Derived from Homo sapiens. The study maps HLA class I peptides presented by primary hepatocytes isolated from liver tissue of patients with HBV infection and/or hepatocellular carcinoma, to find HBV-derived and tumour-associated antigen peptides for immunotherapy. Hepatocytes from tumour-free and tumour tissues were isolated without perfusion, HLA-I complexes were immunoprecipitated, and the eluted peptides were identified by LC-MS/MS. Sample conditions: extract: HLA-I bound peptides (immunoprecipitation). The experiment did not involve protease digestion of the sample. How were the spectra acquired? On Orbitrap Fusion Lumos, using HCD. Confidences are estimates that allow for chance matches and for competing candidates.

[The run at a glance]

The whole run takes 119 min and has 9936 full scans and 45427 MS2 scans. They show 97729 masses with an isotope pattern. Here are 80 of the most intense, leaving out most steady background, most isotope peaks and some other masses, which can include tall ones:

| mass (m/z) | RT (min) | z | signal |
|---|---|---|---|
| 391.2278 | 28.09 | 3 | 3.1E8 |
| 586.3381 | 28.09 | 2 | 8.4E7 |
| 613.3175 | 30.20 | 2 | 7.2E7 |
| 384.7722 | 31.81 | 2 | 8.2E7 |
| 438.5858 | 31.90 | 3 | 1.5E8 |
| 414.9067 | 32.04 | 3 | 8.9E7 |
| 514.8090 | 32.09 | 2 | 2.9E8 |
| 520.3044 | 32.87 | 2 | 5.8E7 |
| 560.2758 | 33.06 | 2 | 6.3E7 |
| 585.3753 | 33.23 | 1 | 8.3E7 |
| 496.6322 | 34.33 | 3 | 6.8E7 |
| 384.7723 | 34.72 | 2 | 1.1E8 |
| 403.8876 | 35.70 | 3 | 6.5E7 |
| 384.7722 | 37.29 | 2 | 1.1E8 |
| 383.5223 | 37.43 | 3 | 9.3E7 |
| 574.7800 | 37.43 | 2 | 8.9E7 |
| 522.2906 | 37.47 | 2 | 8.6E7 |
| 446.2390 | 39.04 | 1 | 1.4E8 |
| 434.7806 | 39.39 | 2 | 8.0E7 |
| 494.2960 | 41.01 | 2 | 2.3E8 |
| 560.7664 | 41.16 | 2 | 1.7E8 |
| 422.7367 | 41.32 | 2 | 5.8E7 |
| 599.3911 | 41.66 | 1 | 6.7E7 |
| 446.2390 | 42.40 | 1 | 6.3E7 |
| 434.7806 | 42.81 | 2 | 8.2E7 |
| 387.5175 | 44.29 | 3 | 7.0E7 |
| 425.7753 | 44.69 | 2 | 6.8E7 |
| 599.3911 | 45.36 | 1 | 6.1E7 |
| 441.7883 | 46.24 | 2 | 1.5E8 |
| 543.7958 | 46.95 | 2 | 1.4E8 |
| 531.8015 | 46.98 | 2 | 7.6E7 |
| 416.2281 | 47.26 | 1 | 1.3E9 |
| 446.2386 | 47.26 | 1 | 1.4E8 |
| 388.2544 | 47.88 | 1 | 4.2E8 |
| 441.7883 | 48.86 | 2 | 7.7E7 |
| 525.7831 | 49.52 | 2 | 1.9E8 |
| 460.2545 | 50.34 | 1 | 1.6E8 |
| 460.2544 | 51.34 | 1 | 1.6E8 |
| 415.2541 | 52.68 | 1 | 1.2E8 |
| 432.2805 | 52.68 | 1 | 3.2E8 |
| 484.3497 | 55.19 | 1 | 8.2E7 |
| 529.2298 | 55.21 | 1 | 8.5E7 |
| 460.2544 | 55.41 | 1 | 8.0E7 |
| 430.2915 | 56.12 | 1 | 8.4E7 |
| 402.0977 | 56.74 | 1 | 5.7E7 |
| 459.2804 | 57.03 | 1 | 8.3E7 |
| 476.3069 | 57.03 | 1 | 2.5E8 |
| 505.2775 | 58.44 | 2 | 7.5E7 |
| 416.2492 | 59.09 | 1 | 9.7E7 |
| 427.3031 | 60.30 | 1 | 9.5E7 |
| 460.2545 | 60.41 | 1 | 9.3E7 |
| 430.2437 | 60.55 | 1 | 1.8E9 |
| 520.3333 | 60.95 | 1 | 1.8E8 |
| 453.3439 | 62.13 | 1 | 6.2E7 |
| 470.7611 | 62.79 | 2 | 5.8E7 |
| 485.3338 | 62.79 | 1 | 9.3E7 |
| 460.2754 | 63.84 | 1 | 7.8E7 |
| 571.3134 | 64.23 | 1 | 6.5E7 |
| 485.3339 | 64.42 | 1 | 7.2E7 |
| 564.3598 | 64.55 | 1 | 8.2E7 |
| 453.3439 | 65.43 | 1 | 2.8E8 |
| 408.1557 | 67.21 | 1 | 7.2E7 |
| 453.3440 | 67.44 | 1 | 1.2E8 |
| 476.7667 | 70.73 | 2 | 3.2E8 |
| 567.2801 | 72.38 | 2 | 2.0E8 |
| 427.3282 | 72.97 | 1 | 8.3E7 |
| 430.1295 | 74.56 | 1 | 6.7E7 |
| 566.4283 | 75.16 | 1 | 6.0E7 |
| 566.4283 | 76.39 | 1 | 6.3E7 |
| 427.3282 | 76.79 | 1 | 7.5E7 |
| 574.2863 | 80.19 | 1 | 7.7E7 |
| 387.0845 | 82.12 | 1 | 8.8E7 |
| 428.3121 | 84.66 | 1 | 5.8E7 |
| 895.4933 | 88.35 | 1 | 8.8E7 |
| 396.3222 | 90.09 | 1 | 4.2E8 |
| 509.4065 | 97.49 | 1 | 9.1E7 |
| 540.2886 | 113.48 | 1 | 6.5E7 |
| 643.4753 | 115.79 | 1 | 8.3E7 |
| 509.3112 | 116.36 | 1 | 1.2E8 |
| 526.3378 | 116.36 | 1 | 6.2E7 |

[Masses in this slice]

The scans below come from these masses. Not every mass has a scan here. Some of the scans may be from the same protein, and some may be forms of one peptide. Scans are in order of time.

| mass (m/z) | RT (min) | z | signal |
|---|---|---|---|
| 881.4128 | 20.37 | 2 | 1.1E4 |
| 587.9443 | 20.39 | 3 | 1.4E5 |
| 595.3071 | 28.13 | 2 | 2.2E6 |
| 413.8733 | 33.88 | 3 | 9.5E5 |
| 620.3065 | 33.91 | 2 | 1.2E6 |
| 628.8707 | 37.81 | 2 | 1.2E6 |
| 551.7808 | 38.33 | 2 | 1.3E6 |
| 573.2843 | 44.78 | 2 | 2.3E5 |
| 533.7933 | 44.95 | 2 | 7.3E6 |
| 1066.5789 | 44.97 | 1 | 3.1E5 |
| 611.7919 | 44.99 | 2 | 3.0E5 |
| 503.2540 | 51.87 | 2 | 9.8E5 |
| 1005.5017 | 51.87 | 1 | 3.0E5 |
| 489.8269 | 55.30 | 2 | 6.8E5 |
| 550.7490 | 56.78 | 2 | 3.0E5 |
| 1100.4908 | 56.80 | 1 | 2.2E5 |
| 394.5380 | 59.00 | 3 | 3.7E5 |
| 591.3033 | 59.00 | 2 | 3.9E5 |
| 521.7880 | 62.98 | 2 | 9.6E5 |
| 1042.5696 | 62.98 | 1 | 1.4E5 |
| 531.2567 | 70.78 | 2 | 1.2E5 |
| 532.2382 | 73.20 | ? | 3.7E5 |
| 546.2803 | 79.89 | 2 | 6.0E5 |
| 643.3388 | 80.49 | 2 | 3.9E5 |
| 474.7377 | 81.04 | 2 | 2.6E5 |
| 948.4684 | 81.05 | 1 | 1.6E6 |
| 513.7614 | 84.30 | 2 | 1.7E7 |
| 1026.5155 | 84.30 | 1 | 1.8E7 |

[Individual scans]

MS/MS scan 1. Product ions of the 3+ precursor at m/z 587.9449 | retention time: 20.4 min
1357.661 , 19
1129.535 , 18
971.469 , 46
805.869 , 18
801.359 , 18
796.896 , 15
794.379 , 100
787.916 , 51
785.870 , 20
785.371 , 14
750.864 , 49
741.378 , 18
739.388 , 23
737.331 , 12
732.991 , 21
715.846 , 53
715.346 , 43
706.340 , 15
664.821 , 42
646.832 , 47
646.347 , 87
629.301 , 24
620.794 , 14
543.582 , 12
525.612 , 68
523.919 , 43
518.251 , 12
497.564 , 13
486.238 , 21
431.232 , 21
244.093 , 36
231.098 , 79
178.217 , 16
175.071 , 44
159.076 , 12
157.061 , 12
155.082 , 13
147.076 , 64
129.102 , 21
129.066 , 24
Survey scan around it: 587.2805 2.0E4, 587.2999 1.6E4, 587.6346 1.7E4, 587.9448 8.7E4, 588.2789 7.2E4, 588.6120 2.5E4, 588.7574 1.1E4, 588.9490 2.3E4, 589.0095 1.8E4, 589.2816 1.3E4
Candidates:
1. SSSATAQGTPEKKEEPD [very high, 99%]
Source protein: Protein FAM210A (FAM210A, Q96ND0)
Assignments:
- 147.076: a2
- 157.061: b2-H2O
- 159.076: internal SA
- 175.071: b2
- 231.098: y2
- 244.093: b3-H2O
- 486.238: y8++
- 620.794: y11-NH3++
- 629.301: y11++
- 664.821: y12++
- 706.340: y13-H2O++
- 715.346: y13++
- 715.846: y13++ isotope
- 741.378: internal PEKKEE
- 750.864: y14++
- 785.371: y15-H2O++
- 785.870: y15-NH3++
- 794.379: y15++
- 971.469: y8
- 1129.535: y10

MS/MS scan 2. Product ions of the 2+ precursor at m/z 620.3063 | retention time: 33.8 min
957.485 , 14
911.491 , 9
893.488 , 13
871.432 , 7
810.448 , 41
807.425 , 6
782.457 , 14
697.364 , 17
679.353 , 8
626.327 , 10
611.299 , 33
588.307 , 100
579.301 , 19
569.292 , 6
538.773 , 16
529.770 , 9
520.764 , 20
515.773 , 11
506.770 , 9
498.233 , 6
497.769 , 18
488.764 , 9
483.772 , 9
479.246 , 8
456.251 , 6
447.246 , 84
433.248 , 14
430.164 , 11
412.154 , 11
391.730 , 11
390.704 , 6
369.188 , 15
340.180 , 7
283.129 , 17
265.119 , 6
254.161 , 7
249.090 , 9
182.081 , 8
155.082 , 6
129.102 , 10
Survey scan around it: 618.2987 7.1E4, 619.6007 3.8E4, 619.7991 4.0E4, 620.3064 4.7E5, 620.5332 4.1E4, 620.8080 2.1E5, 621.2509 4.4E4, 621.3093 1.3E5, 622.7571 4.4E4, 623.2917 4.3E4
Candidates:
1. RPDEKAIM[Oxidation]TY [very high, 99%]
Source protein: Alpha-actinin-1 (ACTN1, P12814) (or a close relative)
Assignments:
- 182.081: y1
- 254.161: b2
- 265.119: y2-H2O
- 283.129: y2
- 340.180: b6-H2O++
- 369.188: b3
- 412.154: y3-H2O
- 430.164: y3
- 479.246: b8++
- 498.233: b4
- 520.764: b9-H2O++
- 529.770: b9++
- 588.307: precursor-CH4SO++
- 611.299: precursor-H2O++
- 626.327: b5
- 679.353: b6-H2O
- 697.364: b6
- 782.457: a7
- 807.425: y7-CH4SO
- 810.448: b7
- 871.432: y7
- 893.488: b8-CH4SO
- 957.485: b8

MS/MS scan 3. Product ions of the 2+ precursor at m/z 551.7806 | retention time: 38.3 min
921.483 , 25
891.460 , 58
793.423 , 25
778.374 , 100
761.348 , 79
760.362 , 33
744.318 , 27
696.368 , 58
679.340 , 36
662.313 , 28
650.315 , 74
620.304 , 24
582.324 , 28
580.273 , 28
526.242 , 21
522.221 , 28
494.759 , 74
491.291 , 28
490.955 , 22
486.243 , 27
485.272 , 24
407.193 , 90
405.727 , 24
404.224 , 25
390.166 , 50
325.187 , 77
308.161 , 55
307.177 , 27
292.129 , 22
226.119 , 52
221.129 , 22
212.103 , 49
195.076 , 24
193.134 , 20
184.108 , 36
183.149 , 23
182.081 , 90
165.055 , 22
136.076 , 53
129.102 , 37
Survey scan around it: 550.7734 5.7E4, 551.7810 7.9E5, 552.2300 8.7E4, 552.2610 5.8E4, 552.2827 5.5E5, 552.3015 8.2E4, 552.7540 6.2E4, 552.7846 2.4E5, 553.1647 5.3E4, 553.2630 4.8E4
Candidates:
1. NPLQKDPQY [very high, 99%]
Source protein: Protein phosphatase 1 regulatory subunit 7 (PPP1R7, Q15435)
Assignments:
- 136.076: Imm-Y
- 182.081: y1
- 184.108: a2
- 195.076: b2-NH3
- 212.103: b2
- 226.119: internal PQ
- 292.129: y2-H2O
- 307.177: b3-H2O
- 308.161: b3-NH3
- 325.187: b3
- 390.166: y3-NH3
- 407.193: y3
- 485.272: internal LQKD
- 486.243: y8-NH3++
- 494.759: y8++
- 522.221: y4
- 582.324: internal PLQKD
- 650.315: y5
- 679.340: b6-NH3
- 696.368: b6
- 760.362: y6-H2O
- 761.348: y6-NH3
- 778.374: y6
- 793.423: b7
- 891.460: y7
- 921.483: b8

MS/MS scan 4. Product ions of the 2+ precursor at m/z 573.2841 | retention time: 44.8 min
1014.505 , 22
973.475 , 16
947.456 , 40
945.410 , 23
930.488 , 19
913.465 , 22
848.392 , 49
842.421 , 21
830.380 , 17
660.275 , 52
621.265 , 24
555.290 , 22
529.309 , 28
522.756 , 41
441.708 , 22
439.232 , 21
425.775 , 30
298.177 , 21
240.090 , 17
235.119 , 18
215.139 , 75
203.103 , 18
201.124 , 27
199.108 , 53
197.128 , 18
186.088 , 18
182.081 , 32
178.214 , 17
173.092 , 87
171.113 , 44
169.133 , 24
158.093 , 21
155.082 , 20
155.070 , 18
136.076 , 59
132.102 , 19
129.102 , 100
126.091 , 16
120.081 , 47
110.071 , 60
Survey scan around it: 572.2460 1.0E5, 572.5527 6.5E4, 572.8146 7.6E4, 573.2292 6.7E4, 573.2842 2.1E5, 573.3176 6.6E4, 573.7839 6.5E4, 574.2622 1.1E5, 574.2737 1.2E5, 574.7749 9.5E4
Candidates:
1. TPVNLTNHSY [very high, 99%]
Source protein: Galactose mutarotase (GALM, Q96C23)
Assignments:
- 110.071: Imm-H
- 136.076: Imm-Y
- 171.113: a2
- 182.081: y1
- 199.108: b2
- 298.177: b3
- 439.232: b8++
- 522.756: y9++
- 621.265: y5
- 830.380: y7-H2O
- 848.392: y7
- 947.456: y8

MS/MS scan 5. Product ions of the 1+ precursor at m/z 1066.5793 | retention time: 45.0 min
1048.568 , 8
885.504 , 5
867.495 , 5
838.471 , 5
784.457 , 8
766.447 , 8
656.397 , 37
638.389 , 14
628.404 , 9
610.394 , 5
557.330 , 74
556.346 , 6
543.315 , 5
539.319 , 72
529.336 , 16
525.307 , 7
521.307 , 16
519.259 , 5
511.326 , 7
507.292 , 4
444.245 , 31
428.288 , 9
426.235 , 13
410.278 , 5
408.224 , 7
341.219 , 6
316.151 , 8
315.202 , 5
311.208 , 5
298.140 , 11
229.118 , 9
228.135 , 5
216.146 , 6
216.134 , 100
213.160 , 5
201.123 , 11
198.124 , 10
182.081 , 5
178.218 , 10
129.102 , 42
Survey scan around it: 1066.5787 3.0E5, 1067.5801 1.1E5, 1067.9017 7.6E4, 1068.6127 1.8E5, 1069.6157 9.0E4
Candidates:
1. EVSKIVQTY [very high, 99%]
Source protein: Alpha-actinin-1 (ACTN1, P12814)
Assignments:
- 182.081: y1
- 198.124: internal SK-H2O
- 201.123: a2
- 213.160: internal IV
- 216.134: internal SK
- 228.135: internal VQ
- 229.118: b2
- 315.202: internal VSK
- 316.151: b3
- 341.219: internal IVQ
- 426.235: b4-H2O
- 428.288: internal VSKI
- 444.245: b4
- 529.336: a5
- 539.319: b5-H2O
- 557.330: b5
- 628.404: a6
- 638.389: b6-H2O
- 656.397: b6
- 766.447: b7-H2O
- 784.457: b7
- 838.471: y7
- 867.495: b8-H2O
- 885.504: b8
- 1048.568: precursor-H2O

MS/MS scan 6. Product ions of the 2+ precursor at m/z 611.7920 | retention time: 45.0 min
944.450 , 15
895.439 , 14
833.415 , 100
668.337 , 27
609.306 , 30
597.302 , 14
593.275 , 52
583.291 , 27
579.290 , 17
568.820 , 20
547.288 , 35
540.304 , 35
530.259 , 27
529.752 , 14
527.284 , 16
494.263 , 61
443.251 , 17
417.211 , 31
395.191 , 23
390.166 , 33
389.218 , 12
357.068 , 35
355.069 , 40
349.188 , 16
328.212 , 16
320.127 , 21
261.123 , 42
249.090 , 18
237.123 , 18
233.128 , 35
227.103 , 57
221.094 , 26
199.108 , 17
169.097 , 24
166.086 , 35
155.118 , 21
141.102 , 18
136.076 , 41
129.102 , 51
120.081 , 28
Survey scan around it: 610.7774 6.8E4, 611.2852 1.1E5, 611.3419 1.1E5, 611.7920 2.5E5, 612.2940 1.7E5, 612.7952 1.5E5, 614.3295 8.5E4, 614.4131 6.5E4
Candidates:
1. YPEPQNKEAF [very high, 99%]
Source protein: NADP-dependent malic enzyme (ME1, P48163)
Assignments:
- 120.081: Imm-F
- 136.076: Imm-Y
- 166.086: y1
- 233.128: a2
- 237.123: y2
- 261.123: b2
- 390.166: b3
- 417.211: y7++
- 494.263: y4
- 530.259: y9++
- 597.302: internal PQNKE
- 668.337: internal PQNKEA
- 833.415: y7
- 944.450: y8-H2O

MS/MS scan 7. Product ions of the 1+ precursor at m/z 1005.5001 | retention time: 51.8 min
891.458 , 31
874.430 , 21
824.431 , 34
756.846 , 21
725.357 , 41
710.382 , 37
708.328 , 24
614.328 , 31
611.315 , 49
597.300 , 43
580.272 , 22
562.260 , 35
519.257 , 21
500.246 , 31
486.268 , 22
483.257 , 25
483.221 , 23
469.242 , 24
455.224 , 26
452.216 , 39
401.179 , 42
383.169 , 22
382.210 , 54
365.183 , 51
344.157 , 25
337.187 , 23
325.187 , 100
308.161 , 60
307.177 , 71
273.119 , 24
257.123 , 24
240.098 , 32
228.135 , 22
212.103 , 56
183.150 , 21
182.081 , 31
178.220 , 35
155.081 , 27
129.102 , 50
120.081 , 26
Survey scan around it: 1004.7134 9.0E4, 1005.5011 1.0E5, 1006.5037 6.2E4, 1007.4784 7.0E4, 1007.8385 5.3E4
Candidates:
1. NPLGSQQVY [very high, 99%]
Source protein: Sialic acid-binding Ig-like lectin 9 (SIGLEC9, Q9Y336)
Assignments:
- 182.081: y1
- 212.103: b2
- 228.135: internal QV
- 257.123: internal QQ
- 273.119: internal GSQ
- 325.187: b3
- 344.157: internal SQQ
- 365.183: b4-NH3
- 382.210: b4
- 401.179: internal GSQQ
- 452.216: b5-NH3
- 469.242: b5
- 483.257: internal PLGSQ
- 519.257: y4-H2O
- 580.272: b6-NH3
- 597.300: b6
- 611.315: internal PLGSQQ
- 708.328: b7-NH3
- 725.357: b7
- 824.431: b8
- 874.430: y8-NH3
- 891.458: y8

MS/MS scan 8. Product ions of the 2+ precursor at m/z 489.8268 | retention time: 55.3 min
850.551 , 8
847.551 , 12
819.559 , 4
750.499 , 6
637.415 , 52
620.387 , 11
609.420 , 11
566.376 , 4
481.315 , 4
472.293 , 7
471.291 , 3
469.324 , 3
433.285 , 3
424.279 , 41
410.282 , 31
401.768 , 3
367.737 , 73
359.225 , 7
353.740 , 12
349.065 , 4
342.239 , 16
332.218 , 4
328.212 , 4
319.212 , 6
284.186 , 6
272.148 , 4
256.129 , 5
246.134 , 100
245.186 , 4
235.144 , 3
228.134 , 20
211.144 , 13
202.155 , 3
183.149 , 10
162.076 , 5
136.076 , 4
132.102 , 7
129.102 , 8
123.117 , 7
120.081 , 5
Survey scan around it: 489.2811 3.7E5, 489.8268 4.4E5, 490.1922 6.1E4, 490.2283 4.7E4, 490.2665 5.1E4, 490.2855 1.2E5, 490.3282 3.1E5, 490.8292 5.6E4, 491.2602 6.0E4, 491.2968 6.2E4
Candidates:
1. KARIPAPLL [very high, 99%]
Source protein: Transmembrane protein 102 (TMEM102, Q8N9M5)
Assignments:
- 132.102: y1
- 183.149: internal IP-CO
- 211.144: internal IP
- 245.186: y2
- 319.212: b6++
- 342.239: y3
- 359.225: b7-NH3++
- 367.737: b7++
- 424.279: b8++
- 469.324: b4
- 481.315: precursor-NH3++
- 566.376: b5
- 609.420: a6
- 620.387: b6-NH3
- 637.415: b6
- 819.559: a8
- 847.551: b8
- 850.551: y8

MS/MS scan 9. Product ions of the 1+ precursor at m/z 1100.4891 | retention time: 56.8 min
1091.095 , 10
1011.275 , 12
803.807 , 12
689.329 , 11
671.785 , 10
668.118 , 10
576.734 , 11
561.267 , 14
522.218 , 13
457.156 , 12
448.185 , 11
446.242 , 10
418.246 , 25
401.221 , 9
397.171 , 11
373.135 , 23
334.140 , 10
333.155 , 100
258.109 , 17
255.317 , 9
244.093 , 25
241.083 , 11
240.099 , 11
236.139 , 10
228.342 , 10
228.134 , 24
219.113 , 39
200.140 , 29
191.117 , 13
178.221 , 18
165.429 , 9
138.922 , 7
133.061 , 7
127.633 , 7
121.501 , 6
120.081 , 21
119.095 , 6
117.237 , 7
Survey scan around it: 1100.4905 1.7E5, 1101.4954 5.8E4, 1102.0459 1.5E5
Candidates:
1. FANIDQETY [very high, 98%]
Source protein: Protein-tyrosine kinase 2-beta (PTK2B, Q14289)
Assignments:
- 120.081: Imm-F
- 191.117: a2
- 219.113: b2
- 333.155: b3
- 373.135: internal DQE
- 418.246: a4
- 446.242: b4
- 522.218: y4-H2O
- 561.267: b5
- 689.329: b6

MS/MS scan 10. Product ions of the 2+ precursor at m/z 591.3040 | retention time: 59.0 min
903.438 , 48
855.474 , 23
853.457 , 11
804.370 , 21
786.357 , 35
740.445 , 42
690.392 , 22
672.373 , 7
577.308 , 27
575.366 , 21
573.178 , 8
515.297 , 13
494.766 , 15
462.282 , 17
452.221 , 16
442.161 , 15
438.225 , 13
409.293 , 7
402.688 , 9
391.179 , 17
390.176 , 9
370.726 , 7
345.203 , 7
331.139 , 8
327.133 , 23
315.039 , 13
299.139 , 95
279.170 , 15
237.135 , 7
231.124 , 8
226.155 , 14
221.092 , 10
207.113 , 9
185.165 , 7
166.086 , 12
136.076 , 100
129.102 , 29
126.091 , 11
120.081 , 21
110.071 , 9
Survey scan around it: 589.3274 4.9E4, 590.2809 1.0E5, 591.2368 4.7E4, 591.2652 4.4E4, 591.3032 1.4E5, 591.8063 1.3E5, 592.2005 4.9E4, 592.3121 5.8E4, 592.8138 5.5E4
Candidates:
1. YYDPKHVIF [very high, 99%]
Source protein: ATP-binding cassette sub-family F member 3 (ABCF3, Q9NUQ8)
Assignments:
- 110.071: Imm-H
- 120.081: Imm-F
- 136.076: Imm-Y
- 166.086: y1
- 226.155: internal PK
- 237.135: internal HV
- 279.170: y2
- 299.139: a2
- 327.133: b2
- 370.726: y6++
- 402.688: b6++
- 442.161: b3
- 452.221: b7++
- 462.282: internal PKHV
- 515.297: y4
- 575.366: internal PKHVI
- 740.445: y6
- 786.357: b6-H2O
- 804.370: b6
- 855.474: y7
- 903.438: b7

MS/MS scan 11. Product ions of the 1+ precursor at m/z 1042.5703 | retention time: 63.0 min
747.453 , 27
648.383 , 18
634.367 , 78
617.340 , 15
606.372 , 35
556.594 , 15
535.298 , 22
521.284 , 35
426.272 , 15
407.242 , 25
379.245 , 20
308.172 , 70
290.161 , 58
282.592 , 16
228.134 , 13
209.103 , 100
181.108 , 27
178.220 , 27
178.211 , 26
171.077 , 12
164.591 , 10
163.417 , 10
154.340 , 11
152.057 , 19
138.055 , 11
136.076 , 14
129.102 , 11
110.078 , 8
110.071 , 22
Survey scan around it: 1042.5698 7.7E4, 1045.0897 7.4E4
Candidates:
1. HAVVNLINY [very high, 99%]
Source protein: Catenin beta-1 (CTNNB1, P35222)
Assignments:
- 110.071: Imm-H
- 136.076: Imm-Y
- 181.108: a2
- 209.103: b2
- 228.134: internal NL
- 308.172: b3
- 379.245: a4
- 407.242: b4
- 426.272: internal VVNL
- 521.284: b5
- 606.372: a6
- 617.340: b6-NH3
- 634.367: b6
- 747.453: b7

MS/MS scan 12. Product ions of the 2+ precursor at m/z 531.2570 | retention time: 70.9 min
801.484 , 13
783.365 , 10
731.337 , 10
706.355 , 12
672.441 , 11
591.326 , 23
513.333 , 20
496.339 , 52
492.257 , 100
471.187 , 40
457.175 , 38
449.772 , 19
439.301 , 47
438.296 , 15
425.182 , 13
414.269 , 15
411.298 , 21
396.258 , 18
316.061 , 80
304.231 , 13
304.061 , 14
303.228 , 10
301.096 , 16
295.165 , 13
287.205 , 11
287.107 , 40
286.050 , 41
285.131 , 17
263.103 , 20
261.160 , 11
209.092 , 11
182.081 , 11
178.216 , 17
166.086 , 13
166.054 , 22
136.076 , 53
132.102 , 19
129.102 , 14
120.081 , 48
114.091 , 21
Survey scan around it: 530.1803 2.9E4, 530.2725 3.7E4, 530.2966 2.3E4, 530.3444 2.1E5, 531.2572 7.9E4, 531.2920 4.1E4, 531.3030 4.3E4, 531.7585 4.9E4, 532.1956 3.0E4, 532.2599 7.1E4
Candidates:
1. [Gln->pyro-Glu]-QPFDVGPRY [very high, 99%]
Source protein: Mitogen-activated protein kinase 3 (MAPK3, P27361)
Assignments:
- 120.081: Imm-F
- 136.076: Imm-Y
- 182.081: y1
- 209.092: b2
- 471.187: b4
- 492.257: y4
- 591.326: y5
- 706.355: y6

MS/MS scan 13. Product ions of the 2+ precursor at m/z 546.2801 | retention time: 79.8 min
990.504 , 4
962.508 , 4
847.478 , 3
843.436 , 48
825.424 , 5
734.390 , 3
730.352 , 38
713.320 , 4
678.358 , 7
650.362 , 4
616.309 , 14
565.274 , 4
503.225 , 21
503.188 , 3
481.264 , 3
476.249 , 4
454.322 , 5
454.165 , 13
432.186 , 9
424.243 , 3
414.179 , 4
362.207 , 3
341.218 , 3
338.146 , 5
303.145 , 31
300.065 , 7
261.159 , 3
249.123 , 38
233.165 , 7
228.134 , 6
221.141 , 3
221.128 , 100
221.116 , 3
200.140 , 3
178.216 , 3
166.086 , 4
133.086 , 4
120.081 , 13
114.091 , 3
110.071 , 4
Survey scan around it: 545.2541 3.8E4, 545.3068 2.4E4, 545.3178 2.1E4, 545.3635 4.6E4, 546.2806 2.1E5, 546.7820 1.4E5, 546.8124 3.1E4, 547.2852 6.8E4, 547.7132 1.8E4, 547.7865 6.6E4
Candidates:
1. TFLNIAEHF [very high, 99%]
Source protein: Exocyst complex component 2 (EXOC2, Q96KP1)
Assignments:
- 110.071: Imm-H
- 120.081: Imm-F
- 166.086: y1
- 200.140: internal LN-CO
- 221.128: a2
- 228.134: internal LN
- 233.165: internal FL-CO
- 249.123: b2
- 261.159: internal FL
- 303.145: y2
- 338.146: internal AEH
- 341.218: internal LNI
- 362.207: b3
- 414.179: y3-H2O
- 432.186: y3
- 476.249: b4
- 503.225: y4
- 616.309: y5
- 713.320: y6-NH3
- 730.352: y6
- 825.424: y7-H2O
- 843.436: y7
- 990.504: y8

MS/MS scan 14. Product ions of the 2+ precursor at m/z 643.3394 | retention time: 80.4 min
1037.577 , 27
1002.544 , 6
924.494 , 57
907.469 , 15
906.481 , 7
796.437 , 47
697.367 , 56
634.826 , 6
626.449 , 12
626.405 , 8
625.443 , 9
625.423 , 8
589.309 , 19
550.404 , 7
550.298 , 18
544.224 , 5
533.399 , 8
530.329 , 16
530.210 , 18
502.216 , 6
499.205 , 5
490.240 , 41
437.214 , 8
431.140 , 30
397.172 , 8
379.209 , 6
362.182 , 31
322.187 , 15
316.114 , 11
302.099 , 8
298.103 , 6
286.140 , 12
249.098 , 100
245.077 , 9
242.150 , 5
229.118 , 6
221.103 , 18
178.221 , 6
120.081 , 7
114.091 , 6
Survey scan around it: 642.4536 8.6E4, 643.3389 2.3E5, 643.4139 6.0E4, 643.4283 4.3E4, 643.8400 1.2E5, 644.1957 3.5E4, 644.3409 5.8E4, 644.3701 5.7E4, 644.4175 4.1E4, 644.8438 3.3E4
Candidates:
1. [Gln->pyro-Glu]-QHIQVFIDRF [very high, 99%]
Source protein: ATP-binding cassette sub-family F member 3 (ABCF3, Q9NUQ8)
Assignments:
- 120.081: Imm-F
- 221.103: a2
- 229.118: internal ID
- 242.150: internal IQ
- 249.098: b2
- 322.187: y2
- 362.182: b3
- 379.209: internal HIQ
- 437.214: y3
- 490.240: b4
- 550.298: y4
- 589.309: b5
- 634.826: precursor-NH3++
- 697.367: y5
- 796.437: y6
- 906.481: y7-H2O
- 907.469: y7-NH3
- 924.494: y7
- 1037.577: y8

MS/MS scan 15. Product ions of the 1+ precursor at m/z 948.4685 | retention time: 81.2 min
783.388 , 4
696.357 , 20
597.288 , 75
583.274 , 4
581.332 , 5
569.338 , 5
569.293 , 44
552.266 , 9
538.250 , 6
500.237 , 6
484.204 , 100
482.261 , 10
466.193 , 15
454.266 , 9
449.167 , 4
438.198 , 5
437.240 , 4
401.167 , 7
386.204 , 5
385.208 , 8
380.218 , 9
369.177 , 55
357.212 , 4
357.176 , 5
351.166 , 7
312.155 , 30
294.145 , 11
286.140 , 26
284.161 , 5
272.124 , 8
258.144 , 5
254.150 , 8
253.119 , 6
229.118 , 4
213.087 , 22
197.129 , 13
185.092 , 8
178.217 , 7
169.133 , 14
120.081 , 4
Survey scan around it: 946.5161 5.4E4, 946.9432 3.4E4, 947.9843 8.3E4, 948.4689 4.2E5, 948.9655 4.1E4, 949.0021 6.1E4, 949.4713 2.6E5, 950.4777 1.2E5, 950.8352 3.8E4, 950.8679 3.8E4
Candidates:
1. DPVGDIVSF [very high, 99%]
Source protein: FAS-associated factor 2 (FAF2, Q96CS3)
Assignments:
- 120.081: Imm-F
- 169.133: internal PV-CO
- 185.092: a2
- 197.129: internal PV
- 213.087: b2
- 229.118: internal DI
- 253.119: y2
- 254.150: internal PVG
- 272.124: internal VGD
- 284.161: a3
- 286.140: internal GDI
- 312.155: b3
- 351.166: b4-H2O
- 369.177: b4
- 385.208: internal VGDI
- 466.193: b5-H2O
- 482.261: internal PVGDI
- 484.204: b5
- 569.293: a6
- 581.332: internal PVGDIV
- 597.288: b6
- 696.357: b7
- 783.388: b8

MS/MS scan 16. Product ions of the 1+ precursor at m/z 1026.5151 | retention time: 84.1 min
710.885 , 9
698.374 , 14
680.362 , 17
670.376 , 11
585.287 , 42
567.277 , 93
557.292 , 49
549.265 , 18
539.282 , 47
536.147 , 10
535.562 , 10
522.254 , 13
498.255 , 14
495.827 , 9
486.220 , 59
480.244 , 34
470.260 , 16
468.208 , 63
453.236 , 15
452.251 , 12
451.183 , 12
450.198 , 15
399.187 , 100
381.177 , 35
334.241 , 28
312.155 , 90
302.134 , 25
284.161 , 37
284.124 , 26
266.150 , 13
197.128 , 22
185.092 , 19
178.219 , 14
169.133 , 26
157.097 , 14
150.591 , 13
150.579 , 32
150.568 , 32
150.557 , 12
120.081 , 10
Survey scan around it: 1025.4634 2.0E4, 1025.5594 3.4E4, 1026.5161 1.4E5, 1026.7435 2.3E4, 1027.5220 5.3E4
Candidates:
1. SPVDSVLFY [very high, 99%]
Source protein: Catenin beta-1 (CTNNB1, P35222)
Assignments:
- 120.081: Imm-F
- 157.097: a2
- 169.133: internal PV-CO
- 185.092: b2
- 197.128: internal PV
- 284.124: internal VDS-H2O
- 284.161: b3
- 302.134: internal VDS
- 312.155: internal PVD
- 381.177: b4-H2O
- 399.187: b4
- 468.208: b5-H2O
- 486.220: b5
- 498.255: internal PVDSV
- 557.292: a6
- 567.277: b6-H2O
- 585.287: b6
- 670.376: a7
- 680.362: b7-H2O
- 698.374: b7

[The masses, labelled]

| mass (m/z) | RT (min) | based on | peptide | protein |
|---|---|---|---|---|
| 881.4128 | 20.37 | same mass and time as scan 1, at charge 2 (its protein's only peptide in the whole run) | SSSATAQGTPEKKEEPD | FAM210A (rests on one peptide) |
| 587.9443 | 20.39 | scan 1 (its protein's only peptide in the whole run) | SSSATAQGTPEKKEEPD | FAM210A (rests on one peptide) |
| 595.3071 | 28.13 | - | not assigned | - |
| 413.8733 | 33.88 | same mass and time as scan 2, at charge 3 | RPDEKAIM[Oxidation]TY | ACTN1 (or a close relative) |
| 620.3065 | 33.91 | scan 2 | RPDEKAIM[Oxidation]TY | ACTN1 (or a close relative) |
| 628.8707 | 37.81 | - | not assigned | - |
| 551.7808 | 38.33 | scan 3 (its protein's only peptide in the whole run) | NPLQKDPQY | PPP1R7 (rests on one peptide) |
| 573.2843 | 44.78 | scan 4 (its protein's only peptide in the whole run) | TPVNLTNHSY | GALM (rests on one peptide) |
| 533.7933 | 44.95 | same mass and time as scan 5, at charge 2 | EVSKIVQTY | ACTN1 |
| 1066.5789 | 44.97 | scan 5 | EVSKIVQTY | ACTN1 |
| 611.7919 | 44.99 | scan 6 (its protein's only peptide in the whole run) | YPEPQNKEAF | ME1 (rests on one peptide) |
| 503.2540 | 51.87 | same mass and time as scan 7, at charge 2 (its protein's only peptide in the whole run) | NPLGSQQVY | SIGLEC9 (rests on one peptide) |
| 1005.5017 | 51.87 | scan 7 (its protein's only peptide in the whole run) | NPLGSQQVY | SIGLEC9 (rests on one peptide) |
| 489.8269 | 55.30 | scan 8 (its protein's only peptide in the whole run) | KARIPAPLL | TMEM102 (rests on one peptide) |
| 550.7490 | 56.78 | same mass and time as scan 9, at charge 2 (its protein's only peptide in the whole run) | FANIDQETY | PTK2B (rests on one peptide) |
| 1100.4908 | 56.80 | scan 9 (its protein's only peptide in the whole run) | FANIDQETY | PTK2B (rests on one peptide) |
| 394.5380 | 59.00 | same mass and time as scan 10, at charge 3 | YYDPKHVIF | ABCF3 |
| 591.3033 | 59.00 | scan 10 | YYDPKHVIF | ABCF3 |
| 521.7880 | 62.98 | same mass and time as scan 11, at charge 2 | HAVVNLINY | CTNNB1 |
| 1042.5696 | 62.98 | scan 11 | HAVVNLINY | CTNNB1 |
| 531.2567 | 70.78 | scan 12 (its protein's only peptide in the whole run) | [Gln->pyro-Glu]-QPFDVGPRY | MAPK3 (rests on one peptide) |
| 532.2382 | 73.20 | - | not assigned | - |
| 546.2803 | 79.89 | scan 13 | TFLNIAEHF | EXOC2 |
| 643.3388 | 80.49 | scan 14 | [Gln->pyro-Glu]-QHIQVFIDRF | ABCF3 |
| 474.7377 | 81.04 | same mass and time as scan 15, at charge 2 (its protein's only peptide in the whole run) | DPVGDIVSF | FAF2 (rests on one peptide) |
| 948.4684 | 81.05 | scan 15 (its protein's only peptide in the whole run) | DPVGDIVSF | FAF2 (rests on one peptide) |
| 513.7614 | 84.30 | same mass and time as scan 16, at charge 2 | SPVDSVLFY | CTNNB1 |
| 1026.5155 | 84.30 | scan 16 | SPVDSVLFY | CTNNB1 |

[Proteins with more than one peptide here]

- Scans 2 and 5: 2 peptides of Alpha-actinin-1 (ACTN1, P12814). These scans cover residues 232-241 and 574-582 of its 892 residues. 1 of the peptides could also come from a close relative.
- Scans 10 and 14: 2 peptides of ATP-binding cassette sub-family F member 3 (ABCF3, Q9NUQ8). These scans cover residues 435-444 and 500-508 of its 709 residues.
- Scans 11 and 16: 2 peptides of Catenin beta-1 (CTNNB1, P35222). These scans cover residues 134-142 and 246-254 of its 781 residues.